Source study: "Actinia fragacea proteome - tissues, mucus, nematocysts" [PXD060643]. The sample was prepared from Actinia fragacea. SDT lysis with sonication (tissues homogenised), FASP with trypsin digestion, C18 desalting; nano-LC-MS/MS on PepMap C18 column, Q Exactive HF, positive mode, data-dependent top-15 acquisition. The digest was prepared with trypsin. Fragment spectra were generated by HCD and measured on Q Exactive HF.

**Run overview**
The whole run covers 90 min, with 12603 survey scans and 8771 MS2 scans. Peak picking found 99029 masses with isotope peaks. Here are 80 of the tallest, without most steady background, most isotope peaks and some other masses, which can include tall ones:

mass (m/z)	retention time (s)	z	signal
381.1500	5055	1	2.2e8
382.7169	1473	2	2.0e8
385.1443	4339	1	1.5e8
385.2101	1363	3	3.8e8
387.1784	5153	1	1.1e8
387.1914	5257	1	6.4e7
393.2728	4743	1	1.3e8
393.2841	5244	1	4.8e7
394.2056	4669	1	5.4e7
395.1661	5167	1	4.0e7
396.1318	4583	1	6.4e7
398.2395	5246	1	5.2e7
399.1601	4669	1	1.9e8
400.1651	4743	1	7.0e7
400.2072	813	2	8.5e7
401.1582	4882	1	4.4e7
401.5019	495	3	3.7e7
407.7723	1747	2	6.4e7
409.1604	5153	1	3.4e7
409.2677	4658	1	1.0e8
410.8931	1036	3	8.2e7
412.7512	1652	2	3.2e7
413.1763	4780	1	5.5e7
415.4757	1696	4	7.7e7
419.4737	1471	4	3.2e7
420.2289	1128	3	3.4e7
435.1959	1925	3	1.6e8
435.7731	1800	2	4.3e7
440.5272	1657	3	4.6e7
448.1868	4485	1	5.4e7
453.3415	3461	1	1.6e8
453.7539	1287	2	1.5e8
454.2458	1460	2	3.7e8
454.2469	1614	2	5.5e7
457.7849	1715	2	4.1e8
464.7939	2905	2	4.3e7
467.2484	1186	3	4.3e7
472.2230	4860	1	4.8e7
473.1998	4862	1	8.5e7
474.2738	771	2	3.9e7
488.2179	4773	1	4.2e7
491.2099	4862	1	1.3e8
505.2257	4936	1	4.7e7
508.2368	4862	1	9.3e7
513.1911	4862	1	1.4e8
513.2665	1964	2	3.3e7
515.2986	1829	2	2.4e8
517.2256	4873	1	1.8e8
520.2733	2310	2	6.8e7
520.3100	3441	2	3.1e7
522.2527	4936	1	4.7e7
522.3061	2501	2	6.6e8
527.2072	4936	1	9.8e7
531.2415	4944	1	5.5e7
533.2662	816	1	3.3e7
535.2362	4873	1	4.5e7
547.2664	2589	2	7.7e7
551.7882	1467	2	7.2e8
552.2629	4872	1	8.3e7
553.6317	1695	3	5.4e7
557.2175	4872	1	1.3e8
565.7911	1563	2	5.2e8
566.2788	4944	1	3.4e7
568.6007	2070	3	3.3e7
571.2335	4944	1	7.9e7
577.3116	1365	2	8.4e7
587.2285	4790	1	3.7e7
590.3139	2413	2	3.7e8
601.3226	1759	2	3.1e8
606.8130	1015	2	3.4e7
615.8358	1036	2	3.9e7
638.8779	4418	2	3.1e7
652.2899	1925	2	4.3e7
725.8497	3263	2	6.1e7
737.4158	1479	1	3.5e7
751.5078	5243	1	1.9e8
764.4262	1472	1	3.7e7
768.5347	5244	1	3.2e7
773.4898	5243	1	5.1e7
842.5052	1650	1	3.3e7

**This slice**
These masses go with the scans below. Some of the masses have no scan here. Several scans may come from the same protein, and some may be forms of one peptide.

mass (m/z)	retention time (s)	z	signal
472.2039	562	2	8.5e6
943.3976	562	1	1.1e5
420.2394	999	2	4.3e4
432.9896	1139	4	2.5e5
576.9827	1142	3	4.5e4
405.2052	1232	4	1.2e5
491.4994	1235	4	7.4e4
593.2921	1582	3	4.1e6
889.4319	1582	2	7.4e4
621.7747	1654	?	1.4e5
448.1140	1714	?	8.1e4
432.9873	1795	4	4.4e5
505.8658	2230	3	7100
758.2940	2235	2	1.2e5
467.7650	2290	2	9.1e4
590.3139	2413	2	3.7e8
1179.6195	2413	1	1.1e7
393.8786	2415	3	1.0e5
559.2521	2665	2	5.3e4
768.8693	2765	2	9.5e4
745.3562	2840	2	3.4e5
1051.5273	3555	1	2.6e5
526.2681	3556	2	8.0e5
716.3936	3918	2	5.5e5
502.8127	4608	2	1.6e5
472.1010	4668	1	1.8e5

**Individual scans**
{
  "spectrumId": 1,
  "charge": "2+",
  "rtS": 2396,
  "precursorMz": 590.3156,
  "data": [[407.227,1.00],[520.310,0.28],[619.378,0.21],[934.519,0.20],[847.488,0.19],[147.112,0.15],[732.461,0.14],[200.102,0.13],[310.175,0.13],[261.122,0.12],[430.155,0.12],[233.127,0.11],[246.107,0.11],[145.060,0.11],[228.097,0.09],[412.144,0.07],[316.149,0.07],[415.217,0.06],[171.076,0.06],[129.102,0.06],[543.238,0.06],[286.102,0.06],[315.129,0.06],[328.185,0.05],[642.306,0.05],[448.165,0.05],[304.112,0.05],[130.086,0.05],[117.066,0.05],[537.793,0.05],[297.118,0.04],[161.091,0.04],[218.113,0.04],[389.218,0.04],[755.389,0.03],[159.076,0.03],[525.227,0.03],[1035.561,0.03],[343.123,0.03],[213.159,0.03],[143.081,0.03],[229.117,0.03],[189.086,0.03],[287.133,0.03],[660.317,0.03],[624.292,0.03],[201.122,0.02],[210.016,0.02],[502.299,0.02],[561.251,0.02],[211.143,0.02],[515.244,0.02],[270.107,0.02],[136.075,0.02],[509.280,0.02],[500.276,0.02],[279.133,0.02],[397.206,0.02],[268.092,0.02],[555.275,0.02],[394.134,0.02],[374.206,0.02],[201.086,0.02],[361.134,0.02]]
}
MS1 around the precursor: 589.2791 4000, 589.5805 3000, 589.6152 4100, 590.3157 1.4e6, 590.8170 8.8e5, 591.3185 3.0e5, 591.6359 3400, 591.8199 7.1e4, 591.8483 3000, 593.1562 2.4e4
Peak assignments: 147.112 [y1+]; 310.175 [y2+]; 407.227 [y3+]; 520.310 [y4+]; 619.378 [y5+]; 732.461 [y6+]; 847.488 [y7+]; 934.519 [y8+]; 1035.561 [y9+]; 145.060 [b2+]; 246.107 [b3+]; 448.165 [b5+]; 561.251 [b6+]; 660.317 [b7+]; 129.102 [y1-H2O+]; 130.086 [y1-NH3+]; 389.218 [y3-H2O+]; 502.299 [y4-H2O+]; 509.280 [y9-H2O++]; 537.793 [y10-H2O++]; 228.097 [b3-H2O+]; 315.129 [b4-H2O+]; 430.155 [b5-H2O+]; 543.238 [b6-H2O+]; 642.306 [b7-H2O+]; 755.389 [b8-H2O+]; 117.066 [a2+]; 218.113 [a3+]; 159.076 [internal GT]; 161.091 [internal TS-CO]; 171.076 [internal TS-H2O]; 189.086 [internal TS]; 201.122 [internal DI-CO]; 211.143 [internal LP]; 213.159 [internal IV]; 229.117 [internal DI]; 233.127 [internal PY-CO]; 261.122 [internal PY]; 286.102 [internal TSD-H2O]; 304.112 [internal TSD]; 316.149 [internal SDI]; 328.185 [internal DIV]; 361.134 [internal GTSD]; 374.206 [internal LPY]; 415.217 [internal SDIV]; 136.075 [imm. Y]
Hits:
  SGTSDIVLPYK: 0.99
From: DELTA-actitoxin-Aeq1c (LOC116288142, A0A6P8H2W4, Actinia tenebrosa)

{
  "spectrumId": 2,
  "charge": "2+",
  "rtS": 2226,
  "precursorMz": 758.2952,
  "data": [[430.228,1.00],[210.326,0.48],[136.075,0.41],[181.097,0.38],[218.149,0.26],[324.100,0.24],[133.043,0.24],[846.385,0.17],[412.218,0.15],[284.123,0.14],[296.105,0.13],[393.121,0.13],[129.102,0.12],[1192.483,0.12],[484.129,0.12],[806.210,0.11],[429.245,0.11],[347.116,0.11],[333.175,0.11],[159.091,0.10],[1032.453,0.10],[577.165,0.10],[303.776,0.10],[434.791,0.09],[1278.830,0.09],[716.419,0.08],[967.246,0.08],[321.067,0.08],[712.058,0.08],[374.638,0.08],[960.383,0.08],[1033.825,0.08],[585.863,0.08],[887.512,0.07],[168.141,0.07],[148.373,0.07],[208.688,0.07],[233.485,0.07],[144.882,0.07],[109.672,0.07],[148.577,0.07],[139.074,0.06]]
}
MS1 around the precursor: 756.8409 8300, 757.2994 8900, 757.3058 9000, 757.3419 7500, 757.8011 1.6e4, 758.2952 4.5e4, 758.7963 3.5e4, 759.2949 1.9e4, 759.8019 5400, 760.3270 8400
Peak assignments: 218.149 [y2+]; 333.175 [y3+]; 430.228 [y4+]; 846.385 [y8+]; 1032.453 [y9+]; 1192.483 [y10+]; 324.100 [b2+]; 484.129 [b3+]; 129.102 [y1-H2O+]; 412.218 [y4-H2O+]; 296.105 [a2+]; 284.123 [internal PN(deam)A]; 321.067 [internal C(cam)C(cam)]; 347.116 [internal C(cam)W]; 577.165 [internal C(cam)WDD]; 133.043 [imm. C(cam)]; 136.075 [imm. Y]; 159.091 [imm. W]
Hits:
  YC(cam)C(cam)WDDSVPN(deam)AK: 0.99
From: Trefoil factor 2-like (LOC116305200, A0A6P8IY78, Actinia tenebrosa)

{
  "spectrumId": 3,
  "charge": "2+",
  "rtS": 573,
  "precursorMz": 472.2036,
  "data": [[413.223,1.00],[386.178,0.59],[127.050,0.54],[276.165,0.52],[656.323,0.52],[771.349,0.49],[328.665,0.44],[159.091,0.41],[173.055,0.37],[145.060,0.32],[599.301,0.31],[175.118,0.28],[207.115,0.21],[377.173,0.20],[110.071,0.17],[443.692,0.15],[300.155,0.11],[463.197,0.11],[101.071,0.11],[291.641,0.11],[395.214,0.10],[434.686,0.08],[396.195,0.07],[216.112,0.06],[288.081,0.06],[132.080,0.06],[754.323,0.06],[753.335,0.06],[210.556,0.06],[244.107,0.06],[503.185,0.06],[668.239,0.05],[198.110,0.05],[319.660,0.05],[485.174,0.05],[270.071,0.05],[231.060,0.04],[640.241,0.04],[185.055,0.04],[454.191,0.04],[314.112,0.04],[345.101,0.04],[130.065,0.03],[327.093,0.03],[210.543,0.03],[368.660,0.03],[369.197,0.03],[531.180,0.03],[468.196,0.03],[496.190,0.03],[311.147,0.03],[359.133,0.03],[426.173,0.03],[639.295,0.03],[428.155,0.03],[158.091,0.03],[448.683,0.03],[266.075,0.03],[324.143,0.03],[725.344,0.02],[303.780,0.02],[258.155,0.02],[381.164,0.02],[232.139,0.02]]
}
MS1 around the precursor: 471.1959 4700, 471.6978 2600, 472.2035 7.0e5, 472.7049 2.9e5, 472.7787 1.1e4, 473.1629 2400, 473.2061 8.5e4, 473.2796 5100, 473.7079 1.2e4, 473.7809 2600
Peak assignments: 175.118 [y1+]; 276.165 [y2+]; 413.223 [y3+]; 599.301 [y4+]; 300.155 [y4++]; 656.323 [y5+]; 328.665 [y5++]; 771.349 [y6+]; 386.178 [y6++]; 443.692 [y7++]; 173.055 [b2+]; 288.081 [b3+]; 345.101 [b4+]; 531.180 [b5+]; 668.239 [b6+]; 158.091 [y1-NH3+]; 258.155 [y2-H2O+]; 395.214 [y3-H2O+]; 396.195 [y3-NH3+]; 291.641 [y4-NH3++]; 639.295 [y5-NH3+]; 319.660 [y5-H2O++]; 753.335 [y6-H2O+]; 754.323 [y6-NH3+]; 377.173 [y6-H2O++]; 434.686 [y7-H2O++]; 270.071 [b3-H2O+]; 327.093 [b4-H2O+]; 145.060 [a2+]; 503.185 [a5+]; 640.241 [a6+]; 463.197 [p-H2O++]; 216.112 [internal GW-CO]; 231.060 [internal DN(deam)]; 244.107 [internal GW]; 324.143 [internal WH]; 359.133 [internal N(deam)GW]; 381.164 [internal GWH]; 496.190 [internal N(deam)GWH]; 110.071 [imm. H]; 159.091 [imm. W]
Hits:
  GDN(deam)GWHTR: 0.99
From: a variant or close relative of DELTA-actitoxin-Afr1a (B9W5G6, Actinia fragacea)

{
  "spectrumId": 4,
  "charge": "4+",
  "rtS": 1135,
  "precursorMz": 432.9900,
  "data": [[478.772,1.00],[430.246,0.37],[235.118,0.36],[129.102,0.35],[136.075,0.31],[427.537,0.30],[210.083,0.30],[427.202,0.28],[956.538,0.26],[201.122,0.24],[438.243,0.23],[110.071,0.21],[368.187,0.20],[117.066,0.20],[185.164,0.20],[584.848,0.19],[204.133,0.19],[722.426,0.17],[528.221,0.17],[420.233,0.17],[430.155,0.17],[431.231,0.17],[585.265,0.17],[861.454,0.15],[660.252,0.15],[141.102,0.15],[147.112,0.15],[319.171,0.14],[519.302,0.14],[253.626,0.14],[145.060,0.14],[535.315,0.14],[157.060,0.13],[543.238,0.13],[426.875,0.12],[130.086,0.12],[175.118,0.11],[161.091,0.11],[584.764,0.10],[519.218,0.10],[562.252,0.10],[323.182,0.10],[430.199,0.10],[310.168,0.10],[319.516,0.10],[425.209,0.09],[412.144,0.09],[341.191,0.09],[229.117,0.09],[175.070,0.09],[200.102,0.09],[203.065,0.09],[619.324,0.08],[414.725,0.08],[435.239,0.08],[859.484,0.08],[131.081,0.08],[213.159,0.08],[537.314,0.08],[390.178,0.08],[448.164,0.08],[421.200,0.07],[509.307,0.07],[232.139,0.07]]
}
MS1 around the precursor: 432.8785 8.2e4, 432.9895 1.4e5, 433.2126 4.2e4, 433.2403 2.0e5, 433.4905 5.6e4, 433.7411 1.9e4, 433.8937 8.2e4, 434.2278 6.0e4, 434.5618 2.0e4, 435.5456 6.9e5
Peak assignments: 147.112 [y1+]; 204.133 [y2+]; 341.191 [y3+]; 438.243 [y4+]; 537.314 [y5+]; 722.426 [y6+]; 859.484 [y7+]; 430.246 [y7++]; 956.538 [y8+]; 478.772 [y8++]; 319.516 [y8+++]; 535.315 [y9++]; 584.848 [y10++]; 145.060 [b2+]; 448.164 [b5+]; 129.102 [y1-H2O+]; 130.086 [y1-NH3+]; 323.182 [y3-H2O+]; 420.233 [y4-H2O+]; 430.155 [b5-H2O+]; 543.238 [b6-H2O+]; 117.066 [a2+]; 175.070 [internal SD-CO]; 185.164 [internal IV-CO]; 201.122 [internal DI-CO]; 203.065 [internal SD]; 213.159 [internal IV]; 229.117 [internal DI]; 235.118 [internal PH]; 519.302 [internal PHK(cam)V]; 110.071 [imm. H]
Hits:
  SGTSDIVLPHK(cam)VPHGK: 0.85
From: a variant or close relative of DELTA-actitoxin-Afr1a (B9W5G6, Actinia fragacea)

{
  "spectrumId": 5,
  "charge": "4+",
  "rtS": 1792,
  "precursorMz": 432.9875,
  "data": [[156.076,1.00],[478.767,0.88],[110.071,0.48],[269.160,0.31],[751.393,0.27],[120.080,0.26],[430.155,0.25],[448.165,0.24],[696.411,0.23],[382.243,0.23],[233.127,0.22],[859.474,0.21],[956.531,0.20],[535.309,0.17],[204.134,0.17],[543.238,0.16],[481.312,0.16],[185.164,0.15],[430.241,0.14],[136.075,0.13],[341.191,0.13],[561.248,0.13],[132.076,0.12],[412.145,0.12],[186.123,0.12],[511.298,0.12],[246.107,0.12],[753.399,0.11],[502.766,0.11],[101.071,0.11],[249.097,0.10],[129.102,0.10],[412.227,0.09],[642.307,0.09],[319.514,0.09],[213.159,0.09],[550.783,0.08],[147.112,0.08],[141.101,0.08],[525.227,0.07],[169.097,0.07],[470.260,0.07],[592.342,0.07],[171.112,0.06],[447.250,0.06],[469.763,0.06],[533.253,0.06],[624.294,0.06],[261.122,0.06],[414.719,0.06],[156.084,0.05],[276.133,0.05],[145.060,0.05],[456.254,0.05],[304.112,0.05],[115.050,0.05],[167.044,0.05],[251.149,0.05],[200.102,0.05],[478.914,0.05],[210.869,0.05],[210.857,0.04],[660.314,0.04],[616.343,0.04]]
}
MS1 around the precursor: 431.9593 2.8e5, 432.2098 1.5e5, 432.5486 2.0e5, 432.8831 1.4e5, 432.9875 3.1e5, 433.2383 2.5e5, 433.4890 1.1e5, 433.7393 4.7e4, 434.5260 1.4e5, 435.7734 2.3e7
Same precursor as scan 4, but 11 min later. Shared peaks include scan 4's y2+, y3+, y7+, y7++, y8+, y8++, y8+++ and y9++.
Peak assignments: 147.112 [y1+]; 204.134 [y2+]; 341.191 [y3+]; 269.160 [y5++]; 859.474 [y7+]; 430.241 [y7++]; 956.531 [y8+]; 478.767 [y8++]; 319.514 [y8+++]; 535.309 [y9++]; 145.060 [b2+]; 246.107 [b3+]; 448.165 [b5+]; 561.248 [b6+]; 660.314 [b7+]; 129.102 [y1-H2O+]; 186.123 [y2-H2O+]; 470.260 [y8-NH3++]; 430.155 [b5-H2O+]; 543.238 [b6-H2O+]; 642.307 [b7-H2O+]; 533.253 [a6+]; 185.164 [internal IV-CO]; 213.159 [internal IV]; 304.112 [internal TSD]; 382.243 [internal K(cam)VP]; 110.071 [imm. H]
Hits:
  SGTSDIVLPHK(cam)VPHGK: 0.50
  SGTSDIVLPH(cam)KVPHGK: 0.25
The doubt is over which residue is modified.
From: a variant or close relative of DELTA-actitoxin-Afr1a (B9W5G6, Actinia fragacea), if the peptide is right

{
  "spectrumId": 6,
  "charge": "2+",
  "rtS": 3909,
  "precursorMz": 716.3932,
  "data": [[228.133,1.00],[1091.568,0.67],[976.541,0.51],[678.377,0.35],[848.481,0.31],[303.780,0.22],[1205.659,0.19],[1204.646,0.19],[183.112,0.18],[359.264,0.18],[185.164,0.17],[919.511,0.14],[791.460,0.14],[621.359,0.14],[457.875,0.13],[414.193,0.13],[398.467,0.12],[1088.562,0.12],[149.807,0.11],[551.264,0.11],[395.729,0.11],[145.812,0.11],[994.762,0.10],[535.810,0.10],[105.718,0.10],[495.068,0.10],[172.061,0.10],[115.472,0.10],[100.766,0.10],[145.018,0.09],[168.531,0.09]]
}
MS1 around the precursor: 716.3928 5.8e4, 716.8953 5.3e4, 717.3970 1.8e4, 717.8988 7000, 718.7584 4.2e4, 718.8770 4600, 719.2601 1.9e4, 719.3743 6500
Peak assignments: 359.264 [y3+]; 621.359 [y5+]; 678.377 [y6+]; 791.460 [y7+]; 848.481 [y8+]; 919.511 [y9+]; 976.541 [y10+]; 1091.568 [y11+]; 1204.646 [y12+]; 228.133 [b3+]; 1205.659 [y12+ 13C]
Hits:
  GAVIDGAGLGFDVLK: 0.99
From: DELTA-actitoxin-Afr1a (B9W5G6, Actinia fragacea)

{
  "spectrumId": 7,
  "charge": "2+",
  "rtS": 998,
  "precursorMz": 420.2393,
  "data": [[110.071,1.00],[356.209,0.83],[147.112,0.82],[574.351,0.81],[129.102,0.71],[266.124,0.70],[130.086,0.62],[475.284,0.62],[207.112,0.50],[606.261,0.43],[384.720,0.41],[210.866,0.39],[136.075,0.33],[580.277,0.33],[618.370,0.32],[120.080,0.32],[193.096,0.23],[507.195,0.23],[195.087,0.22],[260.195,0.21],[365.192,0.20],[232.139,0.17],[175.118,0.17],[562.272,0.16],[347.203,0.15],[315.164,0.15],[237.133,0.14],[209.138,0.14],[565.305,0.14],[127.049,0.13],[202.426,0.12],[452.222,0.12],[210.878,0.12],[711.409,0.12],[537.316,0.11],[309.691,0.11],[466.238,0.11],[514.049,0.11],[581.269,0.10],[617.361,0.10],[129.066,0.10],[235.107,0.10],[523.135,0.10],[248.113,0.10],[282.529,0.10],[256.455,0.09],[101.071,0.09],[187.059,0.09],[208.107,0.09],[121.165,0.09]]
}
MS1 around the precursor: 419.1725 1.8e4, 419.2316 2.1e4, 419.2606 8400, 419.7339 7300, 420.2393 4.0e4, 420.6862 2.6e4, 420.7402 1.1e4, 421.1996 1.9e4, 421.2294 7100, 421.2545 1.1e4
Peak assignments: 147.112 [y1+]; 260.195 [y2+]; 475.284 [y4+]; 574.351 [y5+]; 711.409 [y6+]; 356.209 [y6++]; 384.720 [y7++]; 129.066 [b2+]; 266.124 [b3+]; 365.192 [b4+]; 466.238 [b5+]; 580.277 [b6+]; 129.102 [y1-H2O+]; 130.086 [y1-NH3+]; 347.203 [y6-H2O++]; 248.113 [b3-H2O+]; 562.272 [b6-H2O+]; 101.071 [a2+]; 195.087 [internal GH]; 209.138 [internal HV-CO]; 237.133 [internal HV]; 315.164 [internal VTN]; 452.222 [internal HVTN]; 110.071 [imm. H]
Hits:
  AGHVTNLK: 0.99
From: Ferritin (LOC116295310, A0A6P8I236, Actinia tenebrosa)

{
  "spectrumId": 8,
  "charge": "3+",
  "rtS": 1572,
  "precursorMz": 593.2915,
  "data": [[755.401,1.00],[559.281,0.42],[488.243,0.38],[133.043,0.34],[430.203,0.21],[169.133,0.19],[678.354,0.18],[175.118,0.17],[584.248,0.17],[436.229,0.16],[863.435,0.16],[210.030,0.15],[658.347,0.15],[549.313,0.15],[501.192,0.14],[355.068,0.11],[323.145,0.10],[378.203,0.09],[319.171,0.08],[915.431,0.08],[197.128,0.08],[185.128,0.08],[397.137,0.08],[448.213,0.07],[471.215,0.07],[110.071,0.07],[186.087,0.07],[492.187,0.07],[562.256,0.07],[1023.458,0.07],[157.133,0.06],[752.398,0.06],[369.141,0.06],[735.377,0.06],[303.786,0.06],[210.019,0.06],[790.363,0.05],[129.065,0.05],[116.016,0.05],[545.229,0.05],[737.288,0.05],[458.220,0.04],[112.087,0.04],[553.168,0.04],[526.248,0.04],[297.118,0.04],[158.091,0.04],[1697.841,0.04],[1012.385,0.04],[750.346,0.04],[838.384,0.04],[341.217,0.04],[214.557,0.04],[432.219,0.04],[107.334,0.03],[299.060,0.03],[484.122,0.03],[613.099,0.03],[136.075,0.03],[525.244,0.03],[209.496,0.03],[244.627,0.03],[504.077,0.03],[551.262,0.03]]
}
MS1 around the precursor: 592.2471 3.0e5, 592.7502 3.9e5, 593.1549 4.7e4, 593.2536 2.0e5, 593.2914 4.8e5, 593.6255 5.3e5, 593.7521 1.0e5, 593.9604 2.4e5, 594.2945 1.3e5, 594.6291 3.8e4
Peak assignments: 175.118 [y1+]; 488.243 [y4+]; 244.627 [y4++]; 559.281 [y5+]; 658.347 [y6+]; 755.401 [y7+]; 378.203 [y7++]; 915.431 [y8+]; 458.220 [y8++]; 186.087 [b2+]; 323.145 [b3+]; 436.229 [b4+]; 549.313 [b5+]; 678.354 [b6+]; 735.377 [b7+]; 863.435 [b8+]; 432.219 [b8++]; 1023.458 [b9+]; 471.215 [y4-NH3+]; 158.091 [a2+]; 169.133 [internal PV-CO]; 197.128 [internal PV]; 110.071 [imm. H]; 112.087 [imm. R-NH3]; 133.043 [imm. C(cam)]
Hits:
  GQHLLEGQC(cam)PVAPSER: 0.99
From: Trefoil factor 2-like (LOC116305200, A0A6P8IY78, Actinia tenebrosa)

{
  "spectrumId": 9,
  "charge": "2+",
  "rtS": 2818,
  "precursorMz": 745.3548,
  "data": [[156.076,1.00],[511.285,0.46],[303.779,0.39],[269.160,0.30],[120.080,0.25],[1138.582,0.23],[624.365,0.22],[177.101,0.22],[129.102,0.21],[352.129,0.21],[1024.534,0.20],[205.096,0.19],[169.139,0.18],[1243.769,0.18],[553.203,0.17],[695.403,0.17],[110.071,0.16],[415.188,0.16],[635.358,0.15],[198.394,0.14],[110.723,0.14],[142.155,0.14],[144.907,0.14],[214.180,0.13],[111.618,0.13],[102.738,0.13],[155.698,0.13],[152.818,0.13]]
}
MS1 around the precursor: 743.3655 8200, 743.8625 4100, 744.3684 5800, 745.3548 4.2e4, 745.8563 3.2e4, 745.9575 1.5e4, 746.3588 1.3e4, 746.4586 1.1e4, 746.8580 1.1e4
Peak assignments: 156.076 [y1+]; 269.160 [y2+]; 511.285 [y4+]; 624.365 [y5+]; 695.403 [y6+]; 1024.534 [y10+]; 1138.582 [y11+]; 205.096 [b2+]; 352.129 [b3+]; 553.203 [b5+]; 177.101 [a2+]; 110.071 [imm. H]; 120.080 [imm. F]
Hits:
  GFM(ox)NSGGQAILEIH: 0.99
From: DELTA-actitoxin-Aeq1c (LOC116288142, A0A6P8H2W4, Actinia tenebrosa)

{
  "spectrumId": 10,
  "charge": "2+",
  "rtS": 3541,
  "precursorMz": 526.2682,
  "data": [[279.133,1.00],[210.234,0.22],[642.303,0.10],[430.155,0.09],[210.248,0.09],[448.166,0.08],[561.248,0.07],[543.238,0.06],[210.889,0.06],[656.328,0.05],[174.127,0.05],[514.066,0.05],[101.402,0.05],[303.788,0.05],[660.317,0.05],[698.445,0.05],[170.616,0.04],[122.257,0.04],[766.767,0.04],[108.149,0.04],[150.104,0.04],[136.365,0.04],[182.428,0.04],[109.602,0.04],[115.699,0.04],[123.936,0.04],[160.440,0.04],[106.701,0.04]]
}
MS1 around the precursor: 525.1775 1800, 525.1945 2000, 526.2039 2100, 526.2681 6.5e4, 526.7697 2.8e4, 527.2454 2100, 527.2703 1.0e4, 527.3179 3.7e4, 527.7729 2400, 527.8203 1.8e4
Compared with scan 1, this peptide measures about 128.09 Da lighter. Recurring here: that scan's b5+, b6+ and b7+. Shifted by that mass: scan 1's y3+ to 279.133 (y2+ here).
Peak assignments: 279.133 [y2+]; 448.166 [b5+]; 561.248 [b6+]; 660.317 [b7+]; 430.155 [b5-H2O+]; 543.238 [b6-H2O+]; 642.303 [b7-H2O+]
Hits:
  SGTSDIVLPY: 0.85
From: a variant or close relative of DELTA-actitoxin-Afr1a (B9W5G6, Actinia fragacea)

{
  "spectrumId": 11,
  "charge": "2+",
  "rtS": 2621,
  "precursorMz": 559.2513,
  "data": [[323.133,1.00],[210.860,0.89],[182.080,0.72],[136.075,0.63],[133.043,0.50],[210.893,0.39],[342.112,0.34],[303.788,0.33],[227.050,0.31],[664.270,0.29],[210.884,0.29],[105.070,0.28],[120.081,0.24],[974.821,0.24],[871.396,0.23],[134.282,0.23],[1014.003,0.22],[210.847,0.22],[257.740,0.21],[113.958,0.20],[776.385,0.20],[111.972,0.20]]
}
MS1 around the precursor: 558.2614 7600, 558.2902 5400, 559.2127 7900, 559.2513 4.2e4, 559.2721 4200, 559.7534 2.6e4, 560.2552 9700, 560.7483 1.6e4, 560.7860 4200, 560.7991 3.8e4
Peak assignments: 182.080 [y1+]; 342.112 [y2+]; 664.270 [y6+]; 776.385 [b8+]; 323.133 [b3-H2O+]; 133.043 [imm. C(cam)]; 136.075 [imm. Y]
Hits:
  EPNLPPAGC(cam)Y: 0.70
From: Trefoil factor 2-like (LOC116305200, A0A6P8IY78, Actinia tenebrosa), if the peptide is right

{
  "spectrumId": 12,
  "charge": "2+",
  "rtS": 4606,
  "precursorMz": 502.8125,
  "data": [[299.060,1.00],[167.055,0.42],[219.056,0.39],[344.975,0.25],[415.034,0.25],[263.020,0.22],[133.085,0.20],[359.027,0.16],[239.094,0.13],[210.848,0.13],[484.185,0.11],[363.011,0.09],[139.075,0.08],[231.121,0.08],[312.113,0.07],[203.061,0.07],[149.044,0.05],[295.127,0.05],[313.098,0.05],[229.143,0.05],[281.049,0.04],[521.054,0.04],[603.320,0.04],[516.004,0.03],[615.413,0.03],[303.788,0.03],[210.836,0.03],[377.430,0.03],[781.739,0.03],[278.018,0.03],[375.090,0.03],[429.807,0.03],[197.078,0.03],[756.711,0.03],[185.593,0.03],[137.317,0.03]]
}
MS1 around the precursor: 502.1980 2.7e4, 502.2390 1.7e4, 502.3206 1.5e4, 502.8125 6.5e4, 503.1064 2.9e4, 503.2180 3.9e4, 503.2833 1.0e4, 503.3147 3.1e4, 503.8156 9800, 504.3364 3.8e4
Peak assignments: none
Hits: no confident match

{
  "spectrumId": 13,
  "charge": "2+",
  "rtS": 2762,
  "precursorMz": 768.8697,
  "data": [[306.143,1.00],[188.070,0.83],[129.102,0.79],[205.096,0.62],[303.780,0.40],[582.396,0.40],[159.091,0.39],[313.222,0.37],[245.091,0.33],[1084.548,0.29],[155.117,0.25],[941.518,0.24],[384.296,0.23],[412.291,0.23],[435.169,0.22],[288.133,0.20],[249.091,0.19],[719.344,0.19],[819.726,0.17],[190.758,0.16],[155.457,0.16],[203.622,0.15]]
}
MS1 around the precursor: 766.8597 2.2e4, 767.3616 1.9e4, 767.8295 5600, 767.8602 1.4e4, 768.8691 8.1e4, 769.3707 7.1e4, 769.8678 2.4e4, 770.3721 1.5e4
Peak assignments: 205.096 [y1+]; 306.143 [y2+]; 313.222 [b3+]; 412.291 [b4+]; 582.396 [b6+]; 288.133 [y2-H2O+]; 435.169 [y3-H2O+]; 384.296 [a4+]; 249.091 [internal M(ox)T]; 159.091 [imm. W]
Hits:
  KIAVGIDNESGM(ox)TW: 0.90
From: a variant or close relative of DELTA-actitoxin-Afr1a (B9W5G6, Actinia fragacea)

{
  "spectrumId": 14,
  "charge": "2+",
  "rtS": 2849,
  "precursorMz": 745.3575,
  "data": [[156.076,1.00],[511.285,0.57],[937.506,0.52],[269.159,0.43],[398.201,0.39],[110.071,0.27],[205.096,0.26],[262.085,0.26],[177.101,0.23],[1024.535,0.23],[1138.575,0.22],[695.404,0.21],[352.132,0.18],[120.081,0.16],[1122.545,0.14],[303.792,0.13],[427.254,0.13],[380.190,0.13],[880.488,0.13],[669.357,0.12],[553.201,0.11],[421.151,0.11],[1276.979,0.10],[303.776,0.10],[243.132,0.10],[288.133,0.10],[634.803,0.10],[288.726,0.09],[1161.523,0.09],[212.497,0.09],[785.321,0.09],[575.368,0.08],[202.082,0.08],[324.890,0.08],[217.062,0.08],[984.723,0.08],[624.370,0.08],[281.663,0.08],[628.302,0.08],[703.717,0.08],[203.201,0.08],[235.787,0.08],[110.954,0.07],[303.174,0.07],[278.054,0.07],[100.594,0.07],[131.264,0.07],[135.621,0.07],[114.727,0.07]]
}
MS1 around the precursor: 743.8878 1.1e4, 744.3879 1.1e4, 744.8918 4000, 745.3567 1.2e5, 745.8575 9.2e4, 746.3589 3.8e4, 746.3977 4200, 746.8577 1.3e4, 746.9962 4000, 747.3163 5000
The same precursor as scan 9. Shared peaks include scan 9's b5+, y1+, y2+, y4+, y5+, y6+, y10+ and y11+.
Peak assignments: 156.076 [y1+]; 269.159 [y2+]; 398.201 [y3+]; 511.285 [y4+]; 624.370 [y5+]; 695.404 [y6+]; 880.488 [y8+]; 937.506 [y9+]; 1024.535 [y10+]; 1138.575 [y11+]; 205.096 [b2+]; 352.132 [b3+]; 553.201 [b5+]; 380.190 [y3-H2O+]; 634.803 [y12-NH3++]; 288.133 [b3-CH4SO+]; 177.101 [a2+]; 202.082 [internal NS]; 243.132 [internal LE]; 262.085 [internal M(ox)N]; 427.254 [internal AILE]; 110.071 [imm. H]; 120.081 [imm. F]
Hits:
  GFM(ox)NSGGQAILEIH: 0.99
From: DELTA-actitoxin-Aeq1c (LOC116288142, A0A6P8H2W4, Actinia tenebrosa)

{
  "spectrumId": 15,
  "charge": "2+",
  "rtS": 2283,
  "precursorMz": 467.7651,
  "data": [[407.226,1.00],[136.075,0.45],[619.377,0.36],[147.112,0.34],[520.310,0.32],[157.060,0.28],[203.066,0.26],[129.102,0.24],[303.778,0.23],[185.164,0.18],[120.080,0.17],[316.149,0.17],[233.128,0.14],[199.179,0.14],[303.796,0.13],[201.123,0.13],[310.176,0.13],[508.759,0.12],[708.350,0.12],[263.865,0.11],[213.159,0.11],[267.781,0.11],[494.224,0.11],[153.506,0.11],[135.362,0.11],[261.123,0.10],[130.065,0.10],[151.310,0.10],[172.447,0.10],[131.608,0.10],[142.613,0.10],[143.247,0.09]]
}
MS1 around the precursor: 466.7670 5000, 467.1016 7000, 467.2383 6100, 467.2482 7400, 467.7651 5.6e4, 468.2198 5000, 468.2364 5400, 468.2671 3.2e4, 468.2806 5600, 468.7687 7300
Against scan 1, this peptide measures about 245.10 Da lighter. The peaks in common include scan 1's y1+, y2+, y3+, y4+ and y5+. Moved by the same mass: that scan's b5+ to 203.066 (b2+ here), b6+ to 316.149 (b3+ here).
Peak assignments: 147.112 [y1+]; 310.176 [y2+]; 407.226 [y3+]; 520.310 [y4+]; 619.377 [y5+]; 203.066 [b2+]; 316.149 [b3+]; 129.102 [y1-H2O+]; 185.164 [internal IV-CO]; 213.159 [internal IV]; 233.128 [internal PY-CO]; 261.123 [internal PY]; 136.075 [imm. Y]
Hits:
  SDIVLPYK: 0.99
From: DELTA-actitoxin-Aeq1c (LOC116288142, A0A6P8H2W4, Actinia tenebrosa)

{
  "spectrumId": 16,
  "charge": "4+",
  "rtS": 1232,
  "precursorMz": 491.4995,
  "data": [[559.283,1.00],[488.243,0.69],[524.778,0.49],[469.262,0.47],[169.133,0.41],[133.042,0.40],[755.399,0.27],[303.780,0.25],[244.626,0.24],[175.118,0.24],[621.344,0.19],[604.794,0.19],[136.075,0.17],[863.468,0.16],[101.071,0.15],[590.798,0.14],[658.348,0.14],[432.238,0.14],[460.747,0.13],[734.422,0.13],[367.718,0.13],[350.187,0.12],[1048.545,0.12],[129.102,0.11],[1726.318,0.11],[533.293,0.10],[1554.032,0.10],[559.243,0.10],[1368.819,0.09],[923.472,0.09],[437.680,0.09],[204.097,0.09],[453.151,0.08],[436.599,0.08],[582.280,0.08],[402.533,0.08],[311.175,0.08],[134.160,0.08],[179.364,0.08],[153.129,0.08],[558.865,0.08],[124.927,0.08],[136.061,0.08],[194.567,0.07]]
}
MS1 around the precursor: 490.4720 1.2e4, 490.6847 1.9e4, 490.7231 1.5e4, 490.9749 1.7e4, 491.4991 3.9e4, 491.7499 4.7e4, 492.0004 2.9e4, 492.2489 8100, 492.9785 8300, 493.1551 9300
Against scan 8, this peptide measures about 185.12 Da heavier. Shared peaks include that scan's y1+, y4+, y4++, y5+, y6+ and y7+. Moved by the same mass, divided by the ion's charge: scan 8's b4+ to 621.344 (b5+ here), b5+ to 734.422 (b6+ here), b6+ to 863.468 (b7+ here), b8+ to 1048.545 (b9+ here), b8++ to 524.778 (b9++ here).
Peak assignments: 175.118 [y1+]; 488.243 [y4+]; 244.626 [y4++]; 559.283 [y5+]; 658.348 [y6+]; 755.399 [y7+]; 621.344 [b5+]; 311.175 [b5++]; 734.422 [b6+]; 367.718 [b6++]; 863.468 [b7+]; 432.238 [b7++]; 460.747 [b8++]; 1048.545 [b9+]; 524.778 [b9++]; 350.187 [b9+++]; 604.794 [b10++]; 101.071 [imm. Q]; 133.042 [imm. C(cam)]
Hits:
  KGQH(cam)LLEGQC(cam)PVAPSER: 0.50
  K(cam)GQHLLEGQC(cam)PVAPSER: 0.20
The doubt is over which residue is modified.
From: Trefoil factor 2-like (LOC116305200, A0A6P8IY78, Actinia tenebrosa), if the peptide is right

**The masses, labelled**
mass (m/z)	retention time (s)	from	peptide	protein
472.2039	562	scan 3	GDN(deam)GWHTR	a variant or close relative of DELTA-actitoxin-Afr1a (B9W5G6)
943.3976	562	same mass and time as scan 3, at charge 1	GDN(deam)GWHTR	a variant or close relative of DELTA-actitoxin-Afr1a (B9W5G6)
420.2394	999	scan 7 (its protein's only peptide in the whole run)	AGHVTNLK	Ferritin (A0A6P8I236) (rests on one peptide)
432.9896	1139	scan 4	SGTSDIVLPHK(cam)VPHGK	a variant or close relative of DELTA-actitoxin-Afr1a (B9W5G6)
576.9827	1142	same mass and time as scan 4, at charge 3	SGTSDIVLPHK(cam)VPHGK	a variant or close relative of DELTA-actitoxin-Afr1a (B9W5G6)
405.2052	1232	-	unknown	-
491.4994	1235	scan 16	KGQH(cam)LLEGQC(cam)PVAPSER (uncertain)	Trefoil factor 2-like (A0A6P8IY78), if the peptide is right
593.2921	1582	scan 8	GQHLLEGQC(cam)PVAPSER	Trefoil factor 2-like (A0A6P8IY78)
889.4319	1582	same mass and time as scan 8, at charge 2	GQHLLEGQC(cam)PVAPSER	Trefoil factor 2-like (A0A6P8IY78)
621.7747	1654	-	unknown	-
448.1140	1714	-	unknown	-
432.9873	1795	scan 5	SGTSDIVLPHK(cam)VPHGK (uncertain)	a variant or close relative of DELTA-actitoxin-Afr1a (B9W5G6), if the peptide is right
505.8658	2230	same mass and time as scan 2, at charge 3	YC(cam)C(cam)WDDSVPN(deam)AK	Trefoil factor 2-like (A0A6P8IY78)
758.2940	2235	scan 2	YC(cam)C(cam)WDDSVPN(deam)AK	Trefoil factor 2-like (A0A6P8IY78)
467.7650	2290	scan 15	SDIVLPYK	DELTA-actitoxin-Aeq1c (A0A6P8H2W4)
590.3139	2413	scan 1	SGTSDIVLPYK	DELTA-actitoxin-Aeq1c (A0A6P8H2W4)
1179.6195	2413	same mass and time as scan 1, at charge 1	SGTSDIVLPYK	DELTA-actitoxin-Aeq1c (A0A6P8H2W4)
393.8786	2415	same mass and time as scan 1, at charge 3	SGTSDIVLPYK	DELTA-actitoxin-Aeq1c (A0A6P8H2W4)
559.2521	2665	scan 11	EPNLPPAGC(cam)Y (uncertain)	Trefoil factor 2-like (A0A6P8IY78), if the peptide is right
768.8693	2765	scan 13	KIAVGIDNESGM(ox)TW	a variant or close relative of DELTA-actitoxin-Afr1a (B9W5G6)
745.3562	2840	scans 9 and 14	GFM(ox)NSGGQAILEIH	DELTA-actitoxin-Aeq1c (A0A6P8H2W4)
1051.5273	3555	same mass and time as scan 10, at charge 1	SGTSDIVLPY	a variant or close relative of DELTA-actitoxin-Afr1a (B9W5G6)
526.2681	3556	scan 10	SGTSDIVLPY	a variant or close relative of DELTA-actitoxin-Afr1a (B9W5G6)
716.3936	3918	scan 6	GAVIDGAGLGFDVLK	DELTA-actitoxin-Afr1a (B9W5G6)
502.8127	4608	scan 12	unknown	-
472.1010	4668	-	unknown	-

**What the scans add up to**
- Scans 1, 9, 14 and 15: 3 peptides of DELTA-actitoxin-Aeq1c (LOC116288142, A0A6P8H2W4, Actinia tenebrosa). These scans cover residues 89-99 and 197-210 of its 214 residues.
- Scans 2 and 8: 2 peptides of Trefoil factor 2-like (LOC116305200, A0A6P8IY78, Actinia tenebrosa). These scans cover residues 75-90 and 107-118 of its 171 residues. Scans 11 and 16 may belong here too.
- Scans 3, 4, 6, 10 and 13: 5 peptides of DELTA-actitoxin-Afr1a (B9W5G6, Actinia fragacea) or of its close relatives. Scan 5 may belong here too.